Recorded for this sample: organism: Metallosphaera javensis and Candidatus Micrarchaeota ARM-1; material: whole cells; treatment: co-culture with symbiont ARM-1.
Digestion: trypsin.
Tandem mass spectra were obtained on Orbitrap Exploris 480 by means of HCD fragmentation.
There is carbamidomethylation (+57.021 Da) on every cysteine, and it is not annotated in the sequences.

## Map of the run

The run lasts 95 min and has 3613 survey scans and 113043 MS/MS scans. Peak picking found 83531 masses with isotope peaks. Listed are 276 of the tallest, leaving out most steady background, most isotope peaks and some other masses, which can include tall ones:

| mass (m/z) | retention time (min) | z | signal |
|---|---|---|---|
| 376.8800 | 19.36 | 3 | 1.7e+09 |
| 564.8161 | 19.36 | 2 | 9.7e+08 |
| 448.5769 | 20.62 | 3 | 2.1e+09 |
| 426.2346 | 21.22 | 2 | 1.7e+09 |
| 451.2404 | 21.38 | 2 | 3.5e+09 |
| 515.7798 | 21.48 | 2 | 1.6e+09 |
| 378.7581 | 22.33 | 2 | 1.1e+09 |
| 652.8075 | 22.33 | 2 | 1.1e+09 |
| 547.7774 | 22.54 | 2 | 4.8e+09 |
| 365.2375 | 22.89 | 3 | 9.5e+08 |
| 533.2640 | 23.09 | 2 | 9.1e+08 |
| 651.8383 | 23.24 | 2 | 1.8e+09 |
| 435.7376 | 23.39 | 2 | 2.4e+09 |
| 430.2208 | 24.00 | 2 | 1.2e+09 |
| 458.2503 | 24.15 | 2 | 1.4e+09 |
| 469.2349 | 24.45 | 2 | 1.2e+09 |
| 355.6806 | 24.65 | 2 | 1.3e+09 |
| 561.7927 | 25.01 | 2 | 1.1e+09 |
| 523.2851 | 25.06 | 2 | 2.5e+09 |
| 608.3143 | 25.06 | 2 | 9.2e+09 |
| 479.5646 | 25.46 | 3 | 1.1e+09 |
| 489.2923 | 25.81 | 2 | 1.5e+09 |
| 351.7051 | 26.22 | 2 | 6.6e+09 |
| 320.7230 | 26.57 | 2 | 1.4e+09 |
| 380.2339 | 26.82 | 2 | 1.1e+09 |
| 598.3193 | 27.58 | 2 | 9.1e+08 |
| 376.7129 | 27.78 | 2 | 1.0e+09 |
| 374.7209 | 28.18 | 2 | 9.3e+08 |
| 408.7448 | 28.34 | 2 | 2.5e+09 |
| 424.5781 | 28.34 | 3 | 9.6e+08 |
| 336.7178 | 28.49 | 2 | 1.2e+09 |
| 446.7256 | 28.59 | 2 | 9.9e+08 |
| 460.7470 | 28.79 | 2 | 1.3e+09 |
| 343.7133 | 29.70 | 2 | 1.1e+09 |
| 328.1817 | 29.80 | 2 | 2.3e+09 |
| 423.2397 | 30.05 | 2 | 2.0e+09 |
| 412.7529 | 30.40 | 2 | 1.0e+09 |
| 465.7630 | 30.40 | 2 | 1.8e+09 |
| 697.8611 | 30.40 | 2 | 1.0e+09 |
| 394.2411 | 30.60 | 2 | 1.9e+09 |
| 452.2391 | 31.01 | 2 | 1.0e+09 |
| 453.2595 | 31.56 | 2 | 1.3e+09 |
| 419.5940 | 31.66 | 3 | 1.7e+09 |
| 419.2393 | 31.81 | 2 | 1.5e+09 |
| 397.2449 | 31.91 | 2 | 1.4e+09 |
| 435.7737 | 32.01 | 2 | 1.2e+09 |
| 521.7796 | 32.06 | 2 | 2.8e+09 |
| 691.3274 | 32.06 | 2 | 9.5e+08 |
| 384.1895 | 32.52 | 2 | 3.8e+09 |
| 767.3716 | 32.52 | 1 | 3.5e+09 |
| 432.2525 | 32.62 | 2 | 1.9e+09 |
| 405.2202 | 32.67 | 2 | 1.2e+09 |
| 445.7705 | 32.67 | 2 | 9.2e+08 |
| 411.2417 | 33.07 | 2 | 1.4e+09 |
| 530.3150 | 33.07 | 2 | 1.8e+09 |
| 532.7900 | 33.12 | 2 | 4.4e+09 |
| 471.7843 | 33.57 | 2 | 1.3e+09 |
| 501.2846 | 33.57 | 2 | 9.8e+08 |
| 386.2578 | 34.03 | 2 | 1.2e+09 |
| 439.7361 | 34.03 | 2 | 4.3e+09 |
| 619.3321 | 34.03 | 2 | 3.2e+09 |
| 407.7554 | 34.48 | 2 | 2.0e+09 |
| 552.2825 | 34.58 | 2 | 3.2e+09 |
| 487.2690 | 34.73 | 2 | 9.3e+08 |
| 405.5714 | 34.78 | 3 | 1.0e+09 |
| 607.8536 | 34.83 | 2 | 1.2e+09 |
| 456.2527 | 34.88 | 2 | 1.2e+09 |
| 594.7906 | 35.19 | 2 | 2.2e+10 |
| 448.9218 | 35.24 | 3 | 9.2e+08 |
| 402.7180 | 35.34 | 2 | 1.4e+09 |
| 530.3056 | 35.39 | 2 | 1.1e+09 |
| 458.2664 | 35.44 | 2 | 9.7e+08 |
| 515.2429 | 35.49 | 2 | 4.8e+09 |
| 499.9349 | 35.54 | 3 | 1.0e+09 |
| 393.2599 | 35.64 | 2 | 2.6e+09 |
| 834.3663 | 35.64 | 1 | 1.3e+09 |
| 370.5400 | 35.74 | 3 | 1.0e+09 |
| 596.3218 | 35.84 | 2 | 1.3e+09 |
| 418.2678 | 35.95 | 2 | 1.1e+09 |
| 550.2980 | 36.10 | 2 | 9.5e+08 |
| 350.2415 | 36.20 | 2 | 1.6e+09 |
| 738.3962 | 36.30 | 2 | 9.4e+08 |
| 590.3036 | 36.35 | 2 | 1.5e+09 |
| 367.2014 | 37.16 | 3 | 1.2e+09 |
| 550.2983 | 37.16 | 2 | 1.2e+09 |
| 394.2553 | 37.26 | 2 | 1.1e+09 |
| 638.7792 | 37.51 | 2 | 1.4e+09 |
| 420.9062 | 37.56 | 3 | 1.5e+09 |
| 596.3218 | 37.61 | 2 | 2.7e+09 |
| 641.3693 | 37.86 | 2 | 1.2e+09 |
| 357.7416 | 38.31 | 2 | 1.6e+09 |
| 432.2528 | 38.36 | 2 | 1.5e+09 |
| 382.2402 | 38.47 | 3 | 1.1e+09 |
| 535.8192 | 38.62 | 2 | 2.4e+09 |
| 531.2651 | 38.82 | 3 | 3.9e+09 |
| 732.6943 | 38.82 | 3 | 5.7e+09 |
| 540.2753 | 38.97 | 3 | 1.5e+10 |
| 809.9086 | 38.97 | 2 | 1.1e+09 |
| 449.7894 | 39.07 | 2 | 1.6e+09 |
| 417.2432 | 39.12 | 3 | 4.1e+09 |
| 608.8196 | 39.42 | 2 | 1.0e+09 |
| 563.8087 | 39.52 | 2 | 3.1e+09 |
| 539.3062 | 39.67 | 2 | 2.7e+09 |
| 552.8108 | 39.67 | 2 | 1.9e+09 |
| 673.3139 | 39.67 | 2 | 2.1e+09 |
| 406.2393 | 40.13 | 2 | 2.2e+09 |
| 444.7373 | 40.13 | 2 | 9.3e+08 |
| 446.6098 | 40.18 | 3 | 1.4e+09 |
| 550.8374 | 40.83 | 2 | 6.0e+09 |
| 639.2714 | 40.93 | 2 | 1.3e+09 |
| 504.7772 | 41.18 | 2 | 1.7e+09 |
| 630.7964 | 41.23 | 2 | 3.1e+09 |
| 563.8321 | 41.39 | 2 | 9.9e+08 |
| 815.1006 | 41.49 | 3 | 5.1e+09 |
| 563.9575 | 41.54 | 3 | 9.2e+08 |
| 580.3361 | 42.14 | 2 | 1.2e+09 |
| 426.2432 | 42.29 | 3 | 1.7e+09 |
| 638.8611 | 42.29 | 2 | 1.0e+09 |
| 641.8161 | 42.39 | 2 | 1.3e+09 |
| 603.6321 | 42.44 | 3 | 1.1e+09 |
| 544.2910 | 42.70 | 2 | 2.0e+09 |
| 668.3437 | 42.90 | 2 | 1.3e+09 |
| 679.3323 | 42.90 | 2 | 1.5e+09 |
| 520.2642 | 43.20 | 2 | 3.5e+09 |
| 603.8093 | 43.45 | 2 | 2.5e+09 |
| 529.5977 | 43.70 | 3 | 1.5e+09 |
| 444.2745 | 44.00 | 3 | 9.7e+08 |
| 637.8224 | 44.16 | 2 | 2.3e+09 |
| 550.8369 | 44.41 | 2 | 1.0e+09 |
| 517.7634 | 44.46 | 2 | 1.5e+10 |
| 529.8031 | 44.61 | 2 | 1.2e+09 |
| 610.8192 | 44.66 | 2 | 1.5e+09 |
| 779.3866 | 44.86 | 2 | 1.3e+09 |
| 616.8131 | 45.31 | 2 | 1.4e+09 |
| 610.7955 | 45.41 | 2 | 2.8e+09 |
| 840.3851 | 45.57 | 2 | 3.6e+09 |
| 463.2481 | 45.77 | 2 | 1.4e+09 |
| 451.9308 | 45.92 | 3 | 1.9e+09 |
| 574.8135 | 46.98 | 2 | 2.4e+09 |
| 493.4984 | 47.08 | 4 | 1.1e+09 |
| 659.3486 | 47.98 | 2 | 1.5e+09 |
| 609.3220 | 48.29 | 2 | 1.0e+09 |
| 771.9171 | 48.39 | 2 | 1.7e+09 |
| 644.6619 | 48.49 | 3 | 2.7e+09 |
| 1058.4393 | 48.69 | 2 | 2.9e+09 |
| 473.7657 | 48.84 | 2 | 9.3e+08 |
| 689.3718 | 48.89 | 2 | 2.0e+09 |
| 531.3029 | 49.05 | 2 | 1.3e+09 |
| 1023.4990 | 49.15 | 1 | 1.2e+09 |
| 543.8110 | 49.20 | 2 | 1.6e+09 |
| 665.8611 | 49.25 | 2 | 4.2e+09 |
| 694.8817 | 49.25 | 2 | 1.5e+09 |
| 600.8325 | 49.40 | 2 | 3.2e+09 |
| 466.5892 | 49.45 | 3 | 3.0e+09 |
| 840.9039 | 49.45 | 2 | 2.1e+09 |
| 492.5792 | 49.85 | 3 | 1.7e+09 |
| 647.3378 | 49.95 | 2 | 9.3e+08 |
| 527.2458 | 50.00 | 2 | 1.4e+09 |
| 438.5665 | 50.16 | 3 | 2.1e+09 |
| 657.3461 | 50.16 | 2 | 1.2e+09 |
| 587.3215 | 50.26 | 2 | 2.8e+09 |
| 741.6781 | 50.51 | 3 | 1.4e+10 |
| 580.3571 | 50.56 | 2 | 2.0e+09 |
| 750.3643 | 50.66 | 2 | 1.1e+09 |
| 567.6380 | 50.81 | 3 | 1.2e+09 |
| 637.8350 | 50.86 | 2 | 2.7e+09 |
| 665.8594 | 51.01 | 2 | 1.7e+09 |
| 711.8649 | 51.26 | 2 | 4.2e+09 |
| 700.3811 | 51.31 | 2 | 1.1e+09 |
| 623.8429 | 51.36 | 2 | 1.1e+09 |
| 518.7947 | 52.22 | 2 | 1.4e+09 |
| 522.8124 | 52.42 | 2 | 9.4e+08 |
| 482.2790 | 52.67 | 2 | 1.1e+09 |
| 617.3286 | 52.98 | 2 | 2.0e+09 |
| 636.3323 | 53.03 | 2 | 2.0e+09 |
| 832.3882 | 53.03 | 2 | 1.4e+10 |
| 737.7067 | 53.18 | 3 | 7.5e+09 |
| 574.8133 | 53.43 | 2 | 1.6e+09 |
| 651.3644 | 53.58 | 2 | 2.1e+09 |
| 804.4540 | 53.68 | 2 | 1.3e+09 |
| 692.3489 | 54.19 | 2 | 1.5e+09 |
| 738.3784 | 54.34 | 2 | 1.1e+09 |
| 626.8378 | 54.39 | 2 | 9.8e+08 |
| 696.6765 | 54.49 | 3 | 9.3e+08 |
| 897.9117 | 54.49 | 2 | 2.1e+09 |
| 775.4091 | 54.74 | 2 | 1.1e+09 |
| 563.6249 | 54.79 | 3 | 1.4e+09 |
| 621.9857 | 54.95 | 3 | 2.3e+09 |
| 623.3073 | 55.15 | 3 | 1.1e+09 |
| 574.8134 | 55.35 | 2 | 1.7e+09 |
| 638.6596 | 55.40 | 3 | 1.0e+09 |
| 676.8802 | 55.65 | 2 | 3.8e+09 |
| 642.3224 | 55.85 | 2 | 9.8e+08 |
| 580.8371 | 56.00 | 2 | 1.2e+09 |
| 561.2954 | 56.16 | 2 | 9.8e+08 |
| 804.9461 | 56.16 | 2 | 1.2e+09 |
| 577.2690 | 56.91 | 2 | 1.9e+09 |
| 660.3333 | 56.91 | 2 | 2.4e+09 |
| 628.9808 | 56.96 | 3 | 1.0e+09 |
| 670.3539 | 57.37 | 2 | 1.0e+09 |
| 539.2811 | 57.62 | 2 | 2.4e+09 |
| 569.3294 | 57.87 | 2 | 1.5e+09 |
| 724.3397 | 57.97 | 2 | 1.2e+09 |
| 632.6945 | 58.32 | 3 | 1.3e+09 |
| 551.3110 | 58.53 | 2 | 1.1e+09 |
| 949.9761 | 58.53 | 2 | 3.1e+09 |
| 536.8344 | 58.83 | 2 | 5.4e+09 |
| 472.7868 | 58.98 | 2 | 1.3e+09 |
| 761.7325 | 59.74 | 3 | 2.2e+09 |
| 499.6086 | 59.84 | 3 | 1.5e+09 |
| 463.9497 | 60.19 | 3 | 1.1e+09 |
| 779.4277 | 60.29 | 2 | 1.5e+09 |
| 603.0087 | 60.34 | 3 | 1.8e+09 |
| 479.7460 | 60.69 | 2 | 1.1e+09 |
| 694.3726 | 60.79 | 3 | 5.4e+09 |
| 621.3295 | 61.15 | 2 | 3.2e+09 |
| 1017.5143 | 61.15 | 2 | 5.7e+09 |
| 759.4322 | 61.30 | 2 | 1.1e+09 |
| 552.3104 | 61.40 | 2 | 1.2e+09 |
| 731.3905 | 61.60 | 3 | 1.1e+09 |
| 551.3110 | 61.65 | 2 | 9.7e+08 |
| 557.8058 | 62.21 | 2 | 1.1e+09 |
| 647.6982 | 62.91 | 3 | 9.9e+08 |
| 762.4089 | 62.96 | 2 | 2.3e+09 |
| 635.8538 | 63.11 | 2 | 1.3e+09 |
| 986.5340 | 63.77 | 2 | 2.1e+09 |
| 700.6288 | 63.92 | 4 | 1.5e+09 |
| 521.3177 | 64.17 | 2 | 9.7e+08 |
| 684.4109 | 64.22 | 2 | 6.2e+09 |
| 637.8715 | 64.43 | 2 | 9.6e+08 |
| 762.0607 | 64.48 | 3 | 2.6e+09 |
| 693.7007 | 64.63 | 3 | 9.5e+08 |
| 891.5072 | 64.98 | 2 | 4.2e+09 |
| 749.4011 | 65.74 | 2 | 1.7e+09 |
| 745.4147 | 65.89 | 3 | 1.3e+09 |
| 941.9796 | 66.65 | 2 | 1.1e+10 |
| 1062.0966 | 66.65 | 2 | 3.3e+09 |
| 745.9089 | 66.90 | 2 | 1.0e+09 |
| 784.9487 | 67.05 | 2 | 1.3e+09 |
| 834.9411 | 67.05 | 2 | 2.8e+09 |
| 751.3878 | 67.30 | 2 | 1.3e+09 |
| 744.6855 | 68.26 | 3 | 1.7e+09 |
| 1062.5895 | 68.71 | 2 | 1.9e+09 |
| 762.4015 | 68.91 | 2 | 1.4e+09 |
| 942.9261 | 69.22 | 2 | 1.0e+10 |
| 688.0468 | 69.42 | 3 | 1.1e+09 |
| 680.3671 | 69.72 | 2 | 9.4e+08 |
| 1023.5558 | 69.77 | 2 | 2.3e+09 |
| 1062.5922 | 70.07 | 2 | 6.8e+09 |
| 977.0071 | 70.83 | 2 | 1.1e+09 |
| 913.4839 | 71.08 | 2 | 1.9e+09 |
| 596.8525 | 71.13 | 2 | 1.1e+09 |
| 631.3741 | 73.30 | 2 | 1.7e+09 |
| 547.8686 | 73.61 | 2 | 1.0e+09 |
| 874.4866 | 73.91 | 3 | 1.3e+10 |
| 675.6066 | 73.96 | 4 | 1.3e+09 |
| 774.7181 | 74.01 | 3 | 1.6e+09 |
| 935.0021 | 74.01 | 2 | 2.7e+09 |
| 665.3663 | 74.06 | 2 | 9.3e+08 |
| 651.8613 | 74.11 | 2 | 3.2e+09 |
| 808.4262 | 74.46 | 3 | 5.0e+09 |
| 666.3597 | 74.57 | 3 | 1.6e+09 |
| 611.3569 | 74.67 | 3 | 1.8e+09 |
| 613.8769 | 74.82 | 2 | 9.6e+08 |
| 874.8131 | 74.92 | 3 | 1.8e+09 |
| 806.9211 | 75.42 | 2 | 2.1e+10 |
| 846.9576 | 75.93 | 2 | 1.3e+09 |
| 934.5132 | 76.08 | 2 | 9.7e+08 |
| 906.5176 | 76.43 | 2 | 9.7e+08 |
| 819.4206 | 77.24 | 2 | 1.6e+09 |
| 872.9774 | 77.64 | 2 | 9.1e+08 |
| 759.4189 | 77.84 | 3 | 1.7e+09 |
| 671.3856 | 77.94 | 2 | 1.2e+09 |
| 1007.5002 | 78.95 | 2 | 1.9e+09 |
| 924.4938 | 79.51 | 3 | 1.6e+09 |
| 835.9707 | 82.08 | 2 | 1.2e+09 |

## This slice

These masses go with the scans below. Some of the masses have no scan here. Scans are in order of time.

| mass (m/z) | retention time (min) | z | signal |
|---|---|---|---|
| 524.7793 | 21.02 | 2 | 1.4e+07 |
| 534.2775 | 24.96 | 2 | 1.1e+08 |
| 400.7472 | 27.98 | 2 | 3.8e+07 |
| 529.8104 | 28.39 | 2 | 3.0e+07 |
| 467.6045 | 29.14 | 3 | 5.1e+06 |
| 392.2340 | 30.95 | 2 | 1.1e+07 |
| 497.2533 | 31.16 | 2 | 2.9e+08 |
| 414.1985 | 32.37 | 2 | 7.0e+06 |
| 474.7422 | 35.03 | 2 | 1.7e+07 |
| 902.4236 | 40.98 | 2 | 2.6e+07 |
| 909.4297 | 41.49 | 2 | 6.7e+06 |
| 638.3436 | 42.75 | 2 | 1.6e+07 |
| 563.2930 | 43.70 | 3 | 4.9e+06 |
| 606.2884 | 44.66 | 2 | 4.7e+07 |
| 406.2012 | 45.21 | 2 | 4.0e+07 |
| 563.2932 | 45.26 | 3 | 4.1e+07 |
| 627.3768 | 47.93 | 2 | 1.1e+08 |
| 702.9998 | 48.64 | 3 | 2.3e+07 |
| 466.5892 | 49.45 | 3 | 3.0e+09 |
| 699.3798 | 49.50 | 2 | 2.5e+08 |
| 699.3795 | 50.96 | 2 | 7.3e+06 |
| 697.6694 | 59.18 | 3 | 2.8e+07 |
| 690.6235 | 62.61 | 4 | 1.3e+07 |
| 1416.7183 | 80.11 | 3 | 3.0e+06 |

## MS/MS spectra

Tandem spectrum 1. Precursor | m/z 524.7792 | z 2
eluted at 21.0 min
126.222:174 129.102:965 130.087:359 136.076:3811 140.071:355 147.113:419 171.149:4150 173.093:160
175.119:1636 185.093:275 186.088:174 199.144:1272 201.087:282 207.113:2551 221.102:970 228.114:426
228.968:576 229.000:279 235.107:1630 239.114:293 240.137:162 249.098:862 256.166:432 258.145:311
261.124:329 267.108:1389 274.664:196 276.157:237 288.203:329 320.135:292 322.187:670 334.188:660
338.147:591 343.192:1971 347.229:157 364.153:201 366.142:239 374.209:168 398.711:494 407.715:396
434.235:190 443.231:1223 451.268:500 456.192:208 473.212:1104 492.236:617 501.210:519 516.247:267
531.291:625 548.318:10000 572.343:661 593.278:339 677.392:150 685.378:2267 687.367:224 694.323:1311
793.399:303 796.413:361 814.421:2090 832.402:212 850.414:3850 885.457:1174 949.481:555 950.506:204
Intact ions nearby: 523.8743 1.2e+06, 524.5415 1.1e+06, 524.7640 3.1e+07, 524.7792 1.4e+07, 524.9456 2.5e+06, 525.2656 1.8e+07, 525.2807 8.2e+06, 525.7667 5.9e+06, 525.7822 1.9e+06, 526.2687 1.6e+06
Interpretation: VVGVTTSEEK, 0.99
Matched peaks: a2 = 171.149; y8 = 850.414; y6 = 694.323; b2 = 199.144; y1-H2O = 129.102; y4 = 492.236; y9 = 949.481; b3 = 256.166; y1 = 147.113; y1-NH3 = 130.087; y5 = 593.278; y2-H2O = 258.145; y7 = 793.399; y2 = 276.157; y8-H2O = 832.402

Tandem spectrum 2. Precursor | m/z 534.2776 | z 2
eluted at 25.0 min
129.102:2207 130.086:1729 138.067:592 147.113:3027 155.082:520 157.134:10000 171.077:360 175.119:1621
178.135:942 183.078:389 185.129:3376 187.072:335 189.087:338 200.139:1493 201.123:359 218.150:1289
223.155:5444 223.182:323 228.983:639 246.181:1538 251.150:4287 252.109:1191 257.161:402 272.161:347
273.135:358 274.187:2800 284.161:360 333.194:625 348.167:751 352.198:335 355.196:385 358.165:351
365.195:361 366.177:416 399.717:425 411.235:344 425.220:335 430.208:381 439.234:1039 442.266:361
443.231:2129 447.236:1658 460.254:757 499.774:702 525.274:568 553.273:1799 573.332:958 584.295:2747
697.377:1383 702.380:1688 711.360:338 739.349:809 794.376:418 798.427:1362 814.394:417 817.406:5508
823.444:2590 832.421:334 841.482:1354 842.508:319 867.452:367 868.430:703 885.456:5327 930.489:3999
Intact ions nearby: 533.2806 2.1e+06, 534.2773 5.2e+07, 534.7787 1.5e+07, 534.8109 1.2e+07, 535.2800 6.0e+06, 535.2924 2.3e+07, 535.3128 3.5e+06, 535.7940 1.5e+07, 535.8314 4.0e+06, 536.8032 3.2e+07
Interpretation: HLDEIGEVR, 0.99
Matched peaks: y7 = 817.406; a2 = 223.155; b2 = 251.150; y8 = 930.489; y2 = 274.187; y4-NH3 = 443.231; y6 = 702.380; y1 = 175.119; y5 = 573.332; y4 = 460.254; b3-H2O = 348.167; prec-H2O²⁺ = 525.274; b7 = 794.376; b3 = 366.177; y2-NH3 = 257.161

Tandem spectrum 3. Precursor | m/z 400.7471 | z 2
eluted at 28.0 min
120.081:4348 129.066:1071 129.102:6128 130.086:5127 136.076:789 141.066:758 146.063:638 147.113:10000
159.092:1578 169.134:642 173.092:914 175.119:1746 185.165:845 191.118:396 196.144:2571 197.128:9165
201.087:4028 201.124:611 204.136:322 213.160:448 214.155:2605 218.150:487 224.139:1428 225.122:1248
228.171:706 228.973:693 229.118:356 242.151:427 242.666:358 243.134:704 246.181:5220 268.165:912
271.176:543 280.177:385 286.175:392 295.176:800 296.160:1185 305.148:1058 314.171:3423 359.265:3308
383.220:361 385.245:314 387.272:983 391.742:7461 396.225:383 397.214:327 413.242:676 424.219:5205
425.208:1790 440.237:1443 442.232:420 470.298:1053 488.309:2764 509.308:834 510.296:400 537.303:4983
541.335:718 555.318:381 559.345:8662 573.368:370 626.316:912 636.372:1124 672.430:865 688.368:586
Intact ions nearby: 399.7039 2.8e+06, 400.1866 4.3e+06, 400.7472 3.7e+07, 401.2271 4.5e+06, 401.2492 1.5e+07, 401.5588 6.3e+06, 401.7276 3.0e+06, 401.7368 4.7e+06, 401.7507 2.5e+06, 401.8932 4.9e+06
Interpretation: QLAEIVK, 0.99
Matched peaks: y1 = 147.113; y5 = 559.345; prec-H2O²⁺ = 391.742; y1-H2O = 129.102; y2 = 246.181; b4-H2O = 424.219; y1-NH3 = 130.086; b5-H2O = 537.303; internal-AE = 201.087; internal-LAE = 314.171; y3 = 359.265; y4 = 488.309; a2 = 214.155; b4-NH3 = 425.208; b2-H2O = 224.139; b2-NH3 = 225.122; b3-NH3 = 296.160; b6-H2O = 636.372; y4-H2O = 470.298; internal-AE-CO = 173.092; y6 = 672.430; internal-IV-CO = 185.165; b3-H2O = 295.176; y5-H2O = 541.335; y2-H2O = 228.171; internal-EI = 243.134; internal-AEIV = 413.242; internal-IV = 213.160; b2 = 242.151; b4 = 442.232; y5²⁺ = 280.177; b5 = 555.318

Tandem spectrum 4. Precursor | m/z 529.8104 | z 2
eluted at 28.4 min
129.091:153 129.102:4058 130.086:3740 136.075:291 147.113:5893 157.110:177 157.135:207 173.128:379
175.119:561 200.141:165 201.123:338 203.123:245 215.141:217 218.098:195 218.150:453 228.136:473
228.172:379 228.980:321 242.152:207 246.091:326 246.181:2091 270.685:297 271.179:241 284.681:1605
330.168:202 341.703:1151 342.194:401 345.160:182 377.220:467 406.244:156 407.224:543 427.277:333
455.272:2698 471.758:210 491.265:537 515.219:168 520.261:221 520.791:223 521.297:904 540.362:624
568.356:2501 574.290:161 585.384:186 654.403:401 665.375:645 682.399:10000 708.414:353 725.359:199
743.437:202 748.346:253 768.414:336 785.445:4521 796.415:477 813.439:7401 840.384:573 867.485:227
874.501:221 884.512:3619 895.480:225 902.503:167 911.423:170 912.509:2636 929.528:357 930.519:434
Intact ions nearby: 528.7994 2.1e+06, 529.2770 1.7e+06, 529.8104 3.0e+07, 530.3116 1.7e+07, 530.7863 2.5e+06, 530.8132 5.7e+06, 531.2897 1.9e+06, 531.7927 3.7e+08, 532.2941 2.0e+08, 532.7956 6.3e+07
Interpretation: RANLINMVK, 0.99
Matched peaks: b6 = 682.399; b7 = 813.439; y1 = 147.113; a7 = 785.445; y1-H2O = 129.102; y1-NH3 = 130.086; a8 = 884.512; b4 = 455.272; b8 = 912.509; b5 = 568.356; y2 = 246.181; b5²⁺ = 284.681; b6²⁺ = 341.703; prec-NH3²⁺ = 521.297; b6-NH3 = 665.375; a5 = 540.362; b7²⁺ = 407.224; y4 = 491.265; b7-NH3 = 796.415; internal-NL = 228.136; y3 = 377.220; a6 = 654.403; y2-H2O = 228.172; a4 = 427.277; internal-NM = 246.091; b8-NH3 = 895.480; internal-NMV = 345.160; internal-NL-CO = 200.141

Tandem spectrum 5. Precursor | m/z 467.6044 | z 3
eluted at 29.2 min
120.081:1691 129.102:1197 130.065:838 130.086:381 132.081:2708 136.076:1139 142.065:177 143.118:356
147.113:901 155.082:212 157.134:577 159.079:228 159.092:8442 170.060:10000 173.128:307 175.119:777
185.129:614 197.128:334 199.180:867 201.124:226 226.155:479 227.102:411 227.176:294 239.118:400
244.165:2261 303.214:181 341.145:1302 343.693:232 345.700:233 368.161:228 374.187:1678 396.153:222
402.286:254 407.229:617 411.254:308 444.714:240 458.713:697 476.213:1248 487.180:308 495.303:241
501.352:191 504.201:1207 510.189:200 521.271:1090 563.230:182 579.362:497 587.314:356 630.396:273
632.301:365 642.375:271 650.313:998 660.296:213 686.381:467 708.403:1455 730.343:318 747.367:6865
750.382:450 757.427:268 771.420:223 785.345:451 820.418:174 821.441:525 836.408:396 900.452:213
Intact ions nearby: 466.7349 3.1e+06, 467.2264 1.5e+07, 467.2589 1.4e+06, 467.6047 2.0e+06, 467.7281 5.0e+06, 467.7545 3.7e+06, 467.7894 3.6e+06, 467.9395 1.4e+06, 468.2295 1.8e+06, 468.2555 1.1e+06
Interpretation: no reliable match

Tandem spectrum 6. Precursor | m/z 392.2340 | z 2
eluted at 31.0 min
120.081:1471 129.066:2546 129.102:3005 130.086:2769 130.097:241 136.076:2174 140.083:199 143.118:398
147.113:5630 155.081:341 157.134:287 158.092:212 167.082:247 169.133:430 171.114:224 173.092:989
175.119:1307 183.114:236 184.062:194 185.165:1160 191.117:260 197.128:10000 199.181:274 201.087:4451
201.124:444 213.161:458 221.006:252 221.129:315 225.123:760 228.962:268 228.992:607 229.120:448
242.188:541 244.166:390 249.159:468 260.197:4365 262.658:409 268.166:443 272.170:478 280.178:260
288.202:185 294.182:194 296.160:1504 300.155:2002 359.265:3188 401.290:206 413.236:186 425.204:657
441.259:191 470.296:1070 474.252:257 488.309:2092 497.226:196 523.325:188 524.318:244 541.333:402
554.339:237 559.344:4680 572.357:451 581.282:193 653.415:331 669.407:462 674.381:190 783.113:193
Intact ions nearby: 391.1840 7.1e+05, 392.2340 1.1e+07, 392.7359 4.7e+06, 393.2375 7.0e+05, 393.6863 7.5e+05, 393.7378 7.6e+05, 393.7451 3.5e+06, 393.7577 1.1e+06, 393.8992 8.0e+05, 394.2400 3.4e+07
Relative to scan 3, the neutral mass is about 17.03 Da lighter. Shared peaks include that scan's y1, y3, y4, y5 and y5²⁺. Moved by the same mass: scan 3's b2 to 225.123, b4 to 425.204.
Interpretation: [-17.0265]-QLAEIVK, 0.65; or [-17.0265]-QLAEVIK, 0.20; or none of these, 0.15
These differ by one swap of neighbours.
Matched peaks under the best match: a2 = 197.128; y1 = 147.113; y5 = 559.344; internal-AE = 201.087; y3 = 359.265; y1-H2O = 129.102; y1-NH3 = 130.086; y4 = 488.309; b3 = 296.160; internal-IV-CO = 185.165; y4-H2O = 470.296; internal-AE-CO = 173.092; b2 = 225.123; b4 = 425.204; internal-IV = 213.161; a3 = 268.166; y5-H2O = 541.333; y5²⁺ = 280.178; internal-AEIV = 413.236

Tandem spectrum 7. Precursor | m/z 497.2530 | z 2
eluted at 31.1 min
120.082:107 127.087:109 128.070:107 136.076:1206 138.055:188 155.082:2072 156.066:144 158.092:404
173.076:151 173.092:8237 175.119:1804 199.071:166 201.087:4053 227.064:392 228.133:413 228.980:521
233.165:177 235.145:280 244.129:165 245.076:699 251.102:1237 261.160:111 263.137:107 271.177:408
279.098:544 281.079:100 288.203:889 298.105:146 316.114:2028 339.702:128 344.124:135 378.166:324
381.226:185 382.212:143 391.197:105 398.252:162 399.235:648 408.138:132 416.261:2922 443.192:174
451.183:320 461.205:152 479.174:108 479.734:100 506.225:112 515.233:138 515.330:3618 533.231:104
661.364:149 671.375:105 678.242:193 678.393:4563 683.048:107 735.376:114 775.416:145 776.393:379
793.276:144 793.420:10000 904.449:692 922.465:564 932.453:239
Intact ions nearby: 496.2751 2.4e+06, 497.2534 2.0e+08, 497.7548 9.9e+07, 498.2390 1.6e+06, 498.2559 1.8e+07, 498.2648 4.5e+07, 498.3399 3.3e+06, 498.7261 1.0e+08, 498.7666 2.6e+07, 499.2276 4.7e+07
Interpretation: none found

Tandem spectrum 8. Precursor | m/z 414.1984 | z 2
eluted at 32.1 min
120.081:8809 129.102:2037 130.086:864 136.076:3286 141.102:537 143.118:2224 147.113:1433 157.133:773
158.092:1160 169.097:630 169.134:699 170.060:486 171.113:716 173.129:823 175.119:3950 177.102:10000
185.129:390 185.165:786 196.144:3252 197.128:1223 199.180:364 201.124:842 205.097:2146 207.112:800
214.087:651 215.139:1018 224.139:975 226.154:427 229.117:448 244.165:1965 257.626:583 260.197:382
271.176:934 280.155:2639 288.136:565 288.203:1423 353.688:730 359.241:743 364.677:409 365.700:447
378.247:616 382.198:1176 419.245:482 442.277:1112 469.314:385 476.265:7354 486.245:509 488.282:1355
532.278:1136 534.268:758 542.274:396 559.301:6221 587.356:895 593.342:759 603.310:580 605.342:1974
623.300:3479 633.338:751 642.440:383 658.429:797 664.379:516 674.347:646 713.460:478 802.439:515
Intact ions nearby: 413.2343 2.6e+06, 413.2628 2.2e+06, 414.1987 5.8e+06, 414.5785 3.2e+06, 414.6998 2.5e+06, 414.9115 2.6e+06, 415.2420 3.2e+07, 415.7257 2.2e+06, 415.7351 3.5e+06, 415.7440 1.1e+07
Interpretation: GFM[+15.9949]GMLR, 0.99
Matched peaks: a2 = 177.102; imm(F) = 120.081; y4 = 476.265; y5-CH4SO = 559.301; y1 = 175.119; y5 = 623.300; b2 = 205.097; y2 = 288.203; prec-CH4SO²⁺ = 382.198; y1-NH3 = 158.092; y2-NH3 = 271.176; b3-CH4SO = 288.136; y3 = 419.245

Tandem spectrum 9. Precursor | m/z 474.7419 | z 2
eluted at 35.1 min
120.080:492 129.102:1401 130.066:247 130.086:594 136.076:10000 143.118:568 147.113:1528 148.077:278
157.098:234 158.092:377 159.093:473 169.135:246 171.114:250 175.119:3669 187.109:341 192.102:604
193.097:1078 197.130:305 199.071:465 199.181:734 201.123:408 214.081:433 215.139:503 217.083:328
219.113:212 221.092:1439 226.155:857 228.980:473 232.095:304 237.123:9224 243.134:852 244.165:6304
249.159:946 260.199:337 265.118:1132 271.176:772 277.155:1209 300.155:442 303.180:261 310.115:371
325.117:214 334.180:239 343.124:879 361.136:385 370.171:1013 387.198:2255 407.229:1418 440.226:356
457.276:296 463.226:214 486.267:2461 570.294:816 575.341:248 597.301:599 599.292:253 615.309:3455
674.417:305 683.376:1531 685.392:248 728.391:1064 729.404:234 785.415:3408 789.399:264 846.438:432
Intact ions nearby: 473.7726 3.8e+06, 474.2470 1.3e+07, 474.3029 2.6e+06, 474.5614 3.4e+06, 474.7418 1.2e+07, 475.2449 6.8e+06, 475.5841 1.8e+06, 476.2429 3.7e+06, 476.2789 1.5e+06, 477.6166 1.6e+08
Interpretation: YGIEVPDR, 0.99
Matched peaks: imm(Y) = 136.076; y1 = 175.119; y5 = 615.309; y7 = 785.415; y4 = 486.267; y3 = 387.198; b2 = 221.092; a2 = 193.097; y6 = 728.391; y3-NH3 = 370.171; internal-IE = 243.134; y5-H2O = 597.301; internal-GI-CO = 143.118; internal-IE-CO = 215.139; internal-GIE = 300.155; y1-NH3 = 158.092; internal-VP = 197.130; internal-GI = 171.114; internal-VP-CO = 169.135; b3 = 334.180

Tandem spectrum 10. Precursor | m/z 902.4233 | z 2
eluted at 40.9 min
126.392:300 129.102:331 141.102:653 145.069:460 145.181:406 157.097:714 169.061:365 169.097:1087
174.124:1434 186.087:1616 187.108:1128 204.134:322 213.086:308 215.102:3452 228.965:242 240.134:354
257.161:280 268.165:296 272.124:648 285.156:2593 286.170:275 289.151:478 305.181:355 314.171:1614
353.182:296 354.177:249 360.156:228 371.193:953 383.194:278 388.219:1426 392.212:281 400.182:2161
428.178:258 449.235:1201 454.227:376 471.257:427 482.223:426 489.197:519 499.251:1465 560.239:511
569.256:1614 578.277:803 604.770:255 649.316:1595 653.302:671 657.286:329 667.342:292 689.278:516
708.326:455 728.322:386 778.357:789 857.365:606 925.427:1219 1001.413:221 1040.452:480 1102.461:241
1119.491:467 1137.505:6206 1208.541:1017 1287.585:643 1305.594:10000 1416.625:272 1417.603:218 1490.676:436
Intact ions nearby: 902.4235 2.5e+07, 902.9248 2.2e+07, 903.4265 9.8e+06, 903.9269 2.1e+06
Interpretation: VDVGQPAPDFEAEGSTGK, 0.99
Matched peaks: y13 = 1305.594; y11 = 1137.505; b2 = 215.102; internal-VGQ = 285.156; internal-DVGQ = 400.182; internal-GQ = 186.087; b3 = 314.171; y11²⁺ = 569.256; y7 = 649.316; b5 = 499.251; y9 = 925.427; y5 = 449.235; a2 = 187.108; internal-PA = 169.097; y12 = 1208.541; b4 = 371.193; y6 = 578.277; y8 = 778.357; internal-VG = 157.097; y13²⁺ = 653.302; internal-PA-CO = 141.102; internal-DVG = 272.124; y13-H2O = 1287.585; internal-PDFE = 489.197; internal-PDFEAE = 689.278; internal-PDFEA = 560.239; y10 = 1040.452; y11-H2O = 1119.491; y14-H2O²⁺ = 708.326; y15 = 1490.676; a5 = 471.257; b5-NH3 = 482.223; y3 = 305.181; y1-H2O = 129.102; internal-PAPDFE = 657.286; y2 = 204.134; internal-PD = 213.086; b4-H2O = 353.182; b7 = 667.342; y4 = 392.212; y14-NH3 = 1416.625; y12²⁺ = 604.770; internal-GQPA = 354.177; internal-PDF = 360.156

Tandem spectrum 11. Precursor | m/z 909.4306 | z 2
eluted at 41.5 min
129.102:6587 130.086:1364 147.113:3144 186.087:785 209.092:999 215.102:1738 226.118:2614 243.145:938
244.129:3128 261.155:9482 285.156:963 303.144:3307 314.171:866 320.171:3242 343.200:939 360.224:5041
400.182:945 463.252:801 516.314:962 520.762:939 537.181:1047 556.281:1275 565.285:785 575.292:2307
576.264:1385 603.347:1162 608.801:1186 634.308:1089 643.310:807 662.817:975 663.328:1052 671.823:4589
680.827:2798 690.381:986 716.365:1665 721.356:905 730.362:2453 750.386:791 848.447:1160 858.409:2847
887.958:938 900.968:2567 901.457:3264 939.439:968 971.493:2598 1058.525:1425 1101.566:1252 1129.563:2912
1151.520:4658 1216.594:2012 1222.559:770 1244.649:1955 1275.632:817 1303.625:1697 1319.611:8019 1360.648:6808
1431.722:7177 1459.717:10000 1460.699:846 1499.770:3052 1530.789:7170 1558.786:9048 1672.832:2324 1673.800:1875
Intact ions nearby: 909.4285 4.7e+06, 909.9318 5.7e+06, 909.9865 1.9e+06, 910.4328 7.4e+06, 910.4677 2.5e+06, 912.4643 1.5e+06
Interpretation: no reliable match

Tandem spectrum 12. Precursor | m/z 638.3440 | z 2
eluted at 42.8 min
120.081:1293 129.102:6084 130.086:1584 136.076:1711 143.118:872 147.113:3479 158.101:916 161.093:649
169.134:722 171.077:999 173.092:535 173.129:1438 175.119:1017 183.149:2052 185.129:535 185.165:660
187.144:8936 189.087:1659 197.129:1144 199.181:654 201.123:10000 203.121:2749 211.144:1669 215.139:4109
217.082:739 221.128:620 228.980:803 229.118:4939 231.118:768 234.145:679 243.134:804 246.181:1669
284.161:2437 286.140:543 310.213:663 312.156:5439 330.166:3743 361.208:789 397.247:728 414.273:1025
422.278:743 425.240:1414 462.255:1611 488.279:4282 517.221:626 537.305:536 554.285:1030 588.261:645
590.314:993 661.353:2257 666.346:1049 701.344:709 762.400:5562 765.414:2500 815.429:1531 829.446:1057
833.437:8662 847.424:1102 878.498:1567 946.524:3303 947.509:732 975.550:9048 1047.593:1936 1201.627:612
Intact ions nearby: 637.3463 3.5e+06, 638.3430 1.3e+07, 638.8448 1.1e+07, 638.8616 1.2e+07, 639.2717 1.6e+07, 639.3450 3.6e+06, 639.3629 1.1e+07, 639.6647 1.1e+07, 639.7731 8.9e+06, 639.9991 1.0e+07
Interpretation: DLTIATAQTDVK, 0.80; or DLTLATAQTDVK, 0.15
The I/L forms fit the peaks equally well.
Matched peaks under the best match: a2 = 201.123; internal-LT-CO = 187.144; y8 = 833.437; y1-H2O = 129.102; y7 = 762.400; b3-H2O = 312.156; b2 = 229.118; internal-LT = 215.139; b3 = 330.166; y1 = 147.113; y9 = 946.524; y6 = 661.353; y2 = 246.181; internal-TD-CO = 189.087; y4 = 462.255; y1-NH3 = 130.086; y8-H2O = 815.429; b4-H2O = 425.240; internal-LT-H2O = 197.129; y5 = 590.314; y3 = 361.208; internal-TD = 217.082; internal-AT = 173.092; internal-IA = 185.129

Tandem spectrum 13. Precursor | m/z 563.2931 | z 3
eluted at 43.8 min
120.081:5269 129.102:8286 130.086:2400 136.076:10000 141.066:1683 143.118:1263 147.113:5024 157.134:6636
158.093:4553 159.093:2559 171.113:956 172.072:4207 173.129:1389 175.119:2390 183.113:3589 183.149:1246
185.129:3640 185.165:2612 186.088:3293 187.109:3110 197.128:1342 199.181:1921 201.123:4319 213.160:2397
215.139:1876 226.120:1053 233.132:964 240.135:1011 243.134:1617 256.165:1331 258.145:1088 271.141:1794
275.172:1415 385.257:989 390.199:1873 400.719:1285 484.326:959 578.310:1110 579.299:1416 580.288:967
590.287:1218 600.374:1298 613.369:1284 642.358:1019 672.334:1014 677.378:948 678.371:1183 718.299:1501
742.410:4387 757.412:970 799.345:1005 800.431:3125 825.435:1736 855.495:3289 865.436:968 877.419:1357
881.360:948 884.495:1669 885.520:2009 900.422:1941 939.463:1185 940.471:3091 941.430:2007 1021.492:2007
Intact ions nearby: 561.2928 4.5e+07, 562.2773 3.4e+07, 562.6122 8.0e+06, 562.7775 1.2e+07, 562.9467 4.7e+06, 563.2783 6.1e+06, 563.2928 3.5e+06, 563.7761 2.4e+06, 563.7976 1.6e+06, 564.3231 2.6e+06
Interpretation: IASVASHSALDVFDGAK, 0.90
Matched peaks: y1-H2O = 129.102; a2 = 157.134; imm(F) = 120.081; y1 = 147.113; y2-NH3 = 201.123; b2 = 185.129; y1-NH3 = 130.086; y4 = 390.199; y3 = 275.172; y3-NH3 = 258.145; y11²⁺ = 580.288

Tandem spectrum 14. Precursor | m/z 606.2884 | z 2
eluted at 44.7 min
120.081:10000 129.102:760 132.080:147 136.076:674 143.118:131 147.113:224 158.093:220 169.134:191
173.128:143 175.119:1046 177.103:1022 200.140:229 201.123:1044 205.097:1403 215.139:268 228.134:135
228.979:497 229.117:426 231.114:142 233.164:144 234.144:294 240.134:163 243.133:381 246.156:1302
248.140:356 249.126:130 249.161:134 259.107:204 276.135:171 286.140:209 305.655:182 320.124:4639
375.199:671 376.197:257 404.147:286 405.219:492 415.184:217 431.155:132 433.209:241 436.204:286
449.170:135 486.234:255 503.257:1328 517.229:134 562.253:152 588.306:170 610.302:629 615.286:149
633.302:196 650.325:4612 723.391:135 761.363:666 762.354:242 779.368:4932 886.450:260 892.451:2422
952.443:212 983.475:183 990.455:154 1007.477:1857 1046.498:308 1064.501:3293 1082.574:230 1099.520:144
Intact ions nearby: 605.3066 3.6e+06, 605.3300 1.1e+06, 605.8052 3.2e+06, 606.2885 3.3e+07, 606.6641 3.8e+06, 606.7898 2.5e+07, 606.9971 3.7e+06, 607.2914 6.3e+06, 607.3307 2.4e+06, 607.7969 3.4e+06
Interpretation: FGDLEFQEAR, 0.99
Matched peaks: imm(F) = 120.081; y6 = 779.368; b3 = 320.124; y5 = 650.325; y9 = 1064.501; y7 = 892.451; y8 = 1007.477; b2 = 205.097; y4 = 503.257; y2 = 246.156; y1 = 175.119; internal-DL-CO = 201.123; a2 = 177.103; y3 = 375.199; y6-H2O = 761.363; internal-DL = 229.117; internal-LE = 243.133; internal-FQ-CO = 248.140; y9-H2O = 1046.498; internal-LE-CO = 215.139; y4-NH3 = 486.234; b4 = 433.209; y1-NH3 = 158.093; internal-GDLE = 415.184; internal-GDL = 286.140; y5-NH3 = 633.302; internal-FQ = 276.135; y8-NH3 = 990.455; b5 = 562.253

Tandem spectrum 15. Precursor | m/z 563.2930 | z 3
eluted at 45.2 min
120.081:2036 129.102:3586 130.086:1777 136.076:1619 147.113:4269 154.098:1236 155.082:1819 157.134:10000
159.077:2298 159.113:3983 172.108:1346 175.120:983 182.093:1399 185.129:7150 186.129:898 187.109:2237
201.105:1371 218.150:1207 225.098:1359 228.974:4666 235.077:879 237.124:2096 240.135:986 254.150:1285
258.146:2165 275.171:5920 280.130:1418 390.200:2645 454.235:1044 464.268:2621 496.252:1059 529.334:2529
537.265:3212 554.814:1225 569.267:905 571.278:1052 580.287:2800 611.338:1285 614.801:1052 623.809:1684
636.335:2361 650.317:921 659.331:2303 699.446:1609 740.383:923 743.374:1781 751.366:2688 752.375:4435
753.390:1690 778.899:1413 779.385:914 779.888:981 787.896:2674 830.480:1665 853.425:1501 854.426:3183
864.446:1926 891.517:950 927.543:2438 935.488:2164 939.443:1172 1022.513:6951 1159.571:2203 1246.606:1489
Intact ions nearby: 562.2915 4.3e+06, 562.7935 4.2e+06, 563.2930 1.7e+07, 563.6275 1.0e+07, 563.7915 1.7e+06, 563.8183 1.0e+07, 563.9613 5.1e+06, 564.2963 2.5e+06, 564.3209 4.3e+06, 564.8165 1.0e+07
The same precursor as scan 13. Shared peaks include that scan's b2, y1, y3, y4 and y11²⁺.
Interpretation: IASVASHSALDVFDGAK, 0.99
Matched peaks: a2 = 157.134; b2 = 185.129; y10 = 1022.513; y3 = 275.171; y15²⁺ = 752.375; y1 = 147.113; internal-SV-CO = 159.113; y1-H2O = 129.102; y5 = 537.265; y11²⁺ = 580.287; y7 = 751.366; y16²⁺ = 787.896; y4 = 390.200; y6 = 636.335; y13²⁺ = 659.331; internal-AS = 159.077; internal-SV = 187.109; y11 = 1159.571; y3-NH3 = 258.146; y9 = 935.488; imm(F) = 120.081; y8 = 864.446; y15-H2O²⁺ = 743.374; y1-NH3 = 130.086; b8 = 753.390; y12²⁺ = 623.809; y12 = 1246.606; y16-H2O²⁺ = 778.899; internal-SH = 225.098; b3-H2O = 254.150; y2 = 218.150; y11-H2O²⁺ = 571.278; y12-H2O²⁺ = 614.801; y16-NH3²⁺ isotope = 779.888; y13-H2O²⁺ = 650.317; y16-NH3²⁺ = 779.385

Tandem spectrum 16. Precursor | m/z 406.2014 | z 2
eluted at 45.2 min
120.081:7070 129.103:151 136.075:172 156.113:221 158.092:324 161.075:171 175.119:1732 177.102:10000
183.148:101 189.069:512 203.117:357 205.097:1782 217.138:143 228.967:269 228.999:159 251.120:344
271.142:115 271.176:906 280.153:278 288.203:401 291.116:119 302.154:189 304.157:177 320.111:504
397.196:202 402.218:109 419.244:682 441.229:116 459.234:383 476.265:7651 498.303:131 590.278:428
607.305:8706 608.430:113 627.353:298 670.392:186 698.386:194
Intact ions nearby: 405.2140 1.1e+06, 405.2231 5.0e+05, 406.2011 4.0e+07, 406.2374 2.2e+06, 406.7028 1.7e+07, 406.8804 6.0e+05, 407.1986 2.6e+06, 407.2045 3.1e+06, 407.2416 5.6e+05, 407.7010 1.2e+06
Relative to scan 8, the neutral mass is about 15.99 Da lighter. Recurring here: scan 8's b2, y1, y2, y3 and y4. Moved by the same mass: that scan's y5 to 607.305.
Interpretation: GFMGMLR, 0.95
Matched peaks: a2 = 177.102; y5 = 607.305; y4 = 476.265; imm(F) = 120.081; b2 = 205.097; y1 = 175.119; y2-NH3 = 271.176; y3 = 419.244; internal-MG = 189.069; internal-MGM = 320.111; y5-NH3 = 590.278; y2 = 288.203; y4-NH3 = 459.234; y1-NH3 = 158.092; prec-H2O²⁺ = 397.196; internal-GML = 302.154; y5²⁺ = 304.157; internal-MG-CO = 161.075; y3-NH3 = 402.218

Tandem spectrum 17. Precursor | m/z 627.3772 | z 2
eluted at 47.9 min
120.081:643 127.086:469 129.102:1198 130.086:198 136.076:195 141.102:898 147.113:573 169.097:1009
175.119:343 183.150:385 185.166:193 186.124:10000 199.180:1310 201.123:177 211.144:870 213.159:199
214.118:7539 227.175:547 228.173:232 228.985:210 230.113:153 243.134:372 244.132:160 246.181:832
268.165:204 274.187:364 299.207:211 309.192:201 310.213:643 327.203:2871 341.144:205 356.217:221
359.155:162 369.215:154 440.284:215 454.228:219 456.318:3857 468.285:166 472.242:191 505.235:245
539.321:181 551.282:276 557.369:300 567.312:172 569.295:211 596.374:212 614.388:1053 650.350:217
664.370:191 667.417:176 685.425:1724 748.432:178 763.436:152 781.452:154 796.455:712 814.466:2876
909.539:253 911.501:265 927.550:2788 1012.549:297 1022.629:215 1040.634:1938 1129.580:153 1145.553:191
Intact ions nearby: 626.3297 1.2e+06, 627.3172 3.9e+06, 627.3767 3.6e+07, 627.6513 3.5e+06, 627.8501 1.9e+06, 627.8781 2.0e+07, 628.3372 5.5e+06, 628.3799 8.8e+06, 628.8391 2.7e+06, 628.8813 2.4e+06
Interpretation: NVIIEAGTPLVK, 0.99
Matched peaks: a2 = 186.124; b2 = 214.118; y4 = 456.318; y8 = 814.466; b3 = 327.203; y9 = 927.550; y10 = 1040.634; y7 = 685.425; internal-II-CO = 199.180; y1-H2O = 129.102; y6 = 614.388; internal-PL = 211.144; y2 = 246.181; y8-H2O = 796.455; internal-PLV = 310.213; y1 = 147.113; internal-II = 227.175; internal-PL-CO = 183.150; internal-IE = 243.134; y5 = 557.369; y9-H2O = 909.539; internal-IIE = 356.217; b4 = 440.284; y10-H2O = 1022.629; y6-H2O = 596.374; a3 = 299.207; b3-H2O = 309.192; internal-VI = 213.159; y1-NH3 = 130.086; internal-VI-CO = 185.166; y7-H2O = 667.417; internal-EAGT = 359.155; internal-GTPL = 369.215; internal-AGT = 230.113

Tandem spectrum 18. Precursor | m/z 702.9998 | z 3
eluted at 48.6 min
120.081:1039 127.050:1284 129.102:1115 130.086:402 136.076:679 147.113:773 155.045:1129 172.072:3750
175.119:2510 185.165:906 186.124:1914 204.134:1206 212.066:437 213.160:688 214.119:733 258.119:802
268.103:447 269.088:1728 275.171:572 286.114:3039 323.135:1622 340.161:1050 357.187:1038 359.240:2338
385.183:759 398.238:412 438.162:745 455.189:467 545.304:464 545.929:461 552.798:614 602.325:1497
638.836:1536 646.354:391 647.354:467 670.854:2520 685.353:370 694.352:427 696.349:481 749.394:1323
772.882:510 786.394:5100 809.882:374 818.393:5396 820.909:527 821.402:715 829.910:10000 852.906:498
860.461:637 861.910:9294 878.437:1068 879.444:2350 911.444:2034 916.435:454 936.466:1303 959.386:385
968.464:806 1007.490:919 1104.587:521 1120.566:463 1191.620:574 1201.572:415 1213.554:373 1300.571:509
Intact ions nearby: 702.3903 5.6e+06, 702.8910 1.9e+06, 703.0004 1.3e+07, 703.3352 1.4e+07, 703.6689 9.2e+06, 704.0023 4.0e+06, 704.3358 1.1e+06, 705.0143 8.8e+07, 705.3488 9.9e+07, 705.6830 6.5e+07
Interpretation: no reliable match

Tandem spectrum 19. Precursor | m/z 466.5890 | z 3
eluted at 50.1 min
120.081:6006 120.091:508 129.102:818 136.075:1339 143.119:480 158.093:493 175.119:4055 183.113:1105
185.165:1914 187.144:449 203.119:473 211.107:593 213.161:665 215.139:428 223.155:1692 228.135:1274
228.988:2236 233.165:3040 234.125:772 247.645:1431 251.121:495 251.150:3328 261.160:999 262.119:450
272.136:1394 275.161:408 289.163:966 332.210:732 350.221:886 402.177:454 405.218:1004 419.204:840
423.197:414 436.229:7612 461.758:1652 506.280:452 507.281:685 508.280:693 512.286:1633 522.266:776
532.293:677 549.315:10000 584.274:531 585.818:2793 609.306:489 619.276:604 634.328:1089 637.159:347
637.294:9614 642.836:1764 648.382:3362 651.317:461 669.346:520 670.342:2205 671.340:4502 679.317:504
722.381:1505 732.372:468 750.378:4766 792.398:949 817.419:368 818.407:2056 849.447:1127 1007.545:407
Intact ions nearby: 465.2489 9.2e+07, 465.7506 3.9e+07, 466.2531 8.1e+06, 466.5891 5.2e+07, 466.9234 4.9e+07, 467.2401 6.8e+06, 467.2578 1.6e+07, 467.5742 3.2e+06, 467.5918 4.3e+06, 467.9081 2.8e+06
Interpretation: HLVDGDIVIFNR, 0.99
Matched peaks: y4 = 549.315; b6 = 637.294; y3 = 436.229; imm(F) = 120.081; b7 = 750.378; y1 = 175.119; y5 = 648.382; b2 = 251.150; internal-IF-CO = 233.165; internal-LV-CO = 185.165; a2 = 223.155; a7 = 722.381; y2-NH3 = 272.136; b8 = 849.447; internal-IF = 261.160; y2 = 289.163; b3 = 350.221; y3-NH3 = 419.204; b5 = 522.266; internal-FN-CO = 234.125; b3-H2O = 332.210; y4-NH3 = 532.293; internal-LV = 213.161; y1-NH3 = 158.093; b7-H2O = 732.372; internal-FN = 262.119; y4²⁺ = 275.161

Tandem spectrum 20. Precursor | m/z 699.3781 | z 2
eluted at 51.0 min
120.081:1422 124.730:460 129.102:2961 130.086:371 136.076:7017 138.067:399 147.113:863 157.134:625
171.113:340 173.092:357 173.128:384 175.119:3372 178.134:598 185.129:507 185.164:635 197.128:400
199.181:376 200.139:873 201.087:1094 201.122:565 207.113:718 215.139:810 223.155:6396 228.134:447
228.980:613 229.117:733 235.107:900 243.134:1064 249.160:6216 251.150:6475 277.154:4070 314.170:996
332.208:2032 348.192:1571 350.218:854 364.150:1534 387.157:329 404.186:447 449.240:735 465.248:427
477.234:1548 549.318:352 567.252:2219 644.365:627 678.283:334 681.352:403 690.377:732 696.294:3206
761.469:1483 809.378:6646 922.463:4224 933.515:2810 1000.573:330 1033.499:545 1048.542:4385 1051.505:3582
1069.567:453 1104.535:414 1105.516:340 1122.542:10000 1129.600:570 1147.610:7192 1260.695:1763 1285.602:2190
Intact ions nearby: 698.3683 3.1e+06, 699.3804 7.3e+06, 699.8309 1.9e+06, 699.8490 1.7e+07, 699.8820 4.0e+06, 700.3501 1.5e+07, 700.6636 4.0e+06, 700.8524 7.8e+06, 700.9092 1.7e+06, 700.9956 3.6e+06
The same neutral mass as scan 19, at another charge. The peaks in common include that scan's b2, b3, y1 and y4.
Interpretation: HLVDGDIVIFNR, 0.99
Matched peaks: y10 = 1147.610; b2 = 251.150; a2 = 223.155; y9 = 1048.542; y1 = 175.119; y8 = 933.515; b3-H2O = 332.208; y11 = 1260.695; y6 = 761.469; imm(F) = 120.081; b3 = 350.218; prec-H2O²⁺ = 690.377; y10-H2O = 1129.600; b4 = 465.248; y4 = 549.318

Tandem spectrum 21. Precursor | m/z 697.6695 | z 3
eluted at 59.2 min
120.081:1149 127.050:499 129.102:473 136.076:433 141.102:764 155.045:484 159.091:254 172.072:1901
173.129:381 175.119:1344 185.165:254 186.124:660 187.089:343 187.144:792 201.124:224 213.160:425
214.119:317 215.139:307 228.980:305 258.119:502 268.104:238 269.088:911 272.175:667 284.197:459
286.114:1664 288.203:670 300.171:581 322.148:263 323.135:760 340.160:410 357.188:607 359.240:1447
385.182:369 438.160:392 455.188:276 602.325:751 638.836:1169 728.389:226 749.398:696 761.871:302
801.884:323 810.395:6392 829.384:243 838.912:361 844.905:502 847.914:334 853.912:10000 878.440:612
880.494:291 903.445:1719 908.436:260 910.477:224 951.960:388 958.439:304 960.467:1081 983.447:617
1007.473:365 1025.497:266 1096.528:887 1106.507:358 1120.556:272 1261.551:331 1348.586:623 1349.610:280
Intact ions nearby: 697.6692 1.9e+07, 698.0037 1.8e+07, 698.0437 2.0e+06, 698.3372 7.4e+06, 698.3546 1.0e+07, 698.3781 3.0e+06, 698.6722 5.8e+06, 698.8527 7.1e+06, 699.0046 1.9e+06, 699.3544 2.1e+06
Interpretation: no reliable match

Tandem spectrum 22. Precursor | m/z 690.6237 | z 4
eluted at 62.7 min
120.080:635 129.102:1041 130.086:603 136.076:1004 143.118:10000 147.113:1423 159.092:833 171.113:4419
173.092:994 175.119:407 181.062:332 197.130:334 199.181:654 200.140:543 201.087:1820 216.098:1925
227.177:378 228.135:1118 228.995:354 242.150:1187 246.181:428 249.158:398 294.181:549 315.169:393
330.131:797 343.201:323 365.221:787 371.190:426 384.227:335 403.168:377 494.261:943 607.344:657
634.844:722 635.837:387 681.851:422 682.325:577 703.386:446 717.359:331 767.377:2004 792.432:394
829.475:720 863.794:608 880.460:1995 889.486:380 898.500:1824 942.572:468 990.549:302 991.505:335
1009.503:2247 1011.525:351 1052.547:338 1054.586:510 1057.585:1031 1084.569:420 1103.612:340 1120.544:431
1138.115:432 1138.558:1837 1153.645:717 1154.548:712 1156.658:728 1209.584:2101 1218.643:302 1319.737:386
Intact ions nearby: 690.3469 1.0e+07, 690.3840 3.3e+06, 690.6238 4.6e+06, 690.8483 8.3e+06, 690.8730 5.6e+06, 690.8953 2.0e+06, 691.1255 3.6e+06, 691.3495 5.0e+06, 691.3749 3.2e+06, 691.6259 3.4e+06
Interpretation: AVSQVAELRGDKWYVDLDNIQIVK, 0.90
Matched peaks: a2 = 143.118; b2 = 171.113; y1 = 147.113; y1-H2O = 129.102; y9 = 1057.585; imm(Y) = 136.076; imm(W) = 159.092; y10 = 1156.658; y7 = 829.475; y22³⁺ = 863.794; y1-NH3 = 130.086; y8 = 942.572; y19²⁺ = 1138.115; y2 = 246.181; internal-VSQ = 315.169; y11 = 1319.737

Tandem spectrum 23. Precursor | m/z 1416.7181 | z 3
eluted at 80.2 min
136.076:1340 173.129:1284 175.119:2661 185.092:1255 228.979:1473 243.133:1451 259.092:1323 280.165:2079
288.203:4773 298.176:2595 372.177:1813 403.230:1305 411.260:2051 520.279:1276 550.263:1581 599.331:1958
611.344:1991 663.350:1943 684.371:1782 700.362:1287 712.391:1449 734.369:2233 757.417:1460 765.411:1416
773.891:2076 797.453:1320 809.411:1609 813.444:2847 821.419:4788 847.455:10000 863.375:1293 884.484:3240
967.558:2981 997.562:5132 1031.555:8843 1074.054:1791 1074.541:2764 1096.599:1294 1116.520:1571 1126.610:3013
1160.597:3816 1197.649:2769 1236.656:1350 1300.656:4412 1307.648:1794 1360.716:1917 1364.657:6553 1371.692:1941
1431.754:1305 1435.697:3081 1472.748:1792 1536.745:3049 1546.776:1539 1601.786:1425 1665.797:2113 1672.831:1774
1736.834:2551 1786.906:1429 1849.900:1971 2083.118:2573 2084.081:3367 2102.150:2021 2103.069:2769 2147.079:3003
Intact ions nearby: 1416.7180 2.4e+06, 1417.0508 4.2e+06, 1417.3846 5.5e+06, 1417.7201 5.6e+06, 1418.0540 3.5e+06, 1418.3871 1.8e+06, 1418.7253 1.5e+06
Interpretation: TVGGKEQLAIEAYADALEEIPSILAETAGMEPISTLMDLR picked at isotope +2, 0.90
Matched peaks: b10 = 997.562; y2 = 288.203; b9 = 884.484; b11 = 1126.610; b8 = 813.444; b12 = 1197.649; y1 = 175.119; internal-IPS = 298.176; internal-IPS-H2O = 280.165; b15²⁺ = 773.891; internal-IPSI = 411.260; internal-PSILAE = 611.344; b12²⁺ = 599.331; b13 = 1360.716; internal-LEE = 372.177; y31-H2O²⁺ = 1672.831; b16²⁺ = 809.411; b15 = 1546.776; imm(Y) = 136.076; y3 = 403.230; b14 = 1431.754; b7 = 700.362; a2 = 173.129

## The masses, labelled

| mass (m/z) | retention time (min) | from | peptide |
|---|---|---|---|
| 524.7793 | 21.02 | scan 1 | VVGVTTSEEK |
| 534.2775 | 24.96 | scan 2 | HLDEIGEVR |
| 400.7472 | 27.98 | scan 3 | QLAEIVK |
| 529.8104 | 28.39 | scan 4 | RANLINMVK |
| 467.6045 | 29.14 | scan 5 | unassigned |
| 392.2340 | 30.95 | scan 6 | [-17.0265]-QLAEIVK (uncertain) |
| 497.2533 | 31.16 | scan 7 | unassigned |
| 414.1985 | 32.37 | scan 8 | GFM[+15.9949]GMLR |
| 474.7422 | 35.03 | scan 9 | YGIEVPDR |
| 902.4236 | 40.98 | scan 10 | VDVGQPAPDFEAEGSTGK |
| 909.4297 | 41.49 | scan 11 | unassigned |
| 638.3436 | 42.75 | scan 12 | DLTIATAQTDVK (I or L uncertain) |
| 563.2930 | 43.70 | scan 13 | IASVASHSALDVFDGAK |
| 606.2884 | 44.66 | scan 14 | FGDLEFQEAR |
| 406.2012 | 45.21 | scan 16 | GFMGMLR |
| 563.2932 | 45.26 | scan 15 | IASVASHSALDVFDGAK |
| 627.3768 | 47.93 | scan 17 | NVIIEAGTPLVK |
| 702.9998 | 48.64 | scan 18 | unassigned |
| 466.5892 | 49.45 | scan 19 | HLVDGDIVIFNR |
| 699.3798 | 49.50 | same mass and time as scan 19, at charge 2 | HLVDGDIVIFNR |
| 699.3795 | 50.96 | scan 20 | HLVDGDIVIFNR |
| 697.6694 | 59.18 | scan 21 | unassigned |
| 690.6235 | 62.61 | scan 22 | AVSQVAELRGDKWYVDLDNIQIVK |
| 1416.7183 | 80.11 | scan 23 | TVGGKEQLAIEAYADALEEIPSILAETAGMEPISTLMDLR picked at isotope +2 |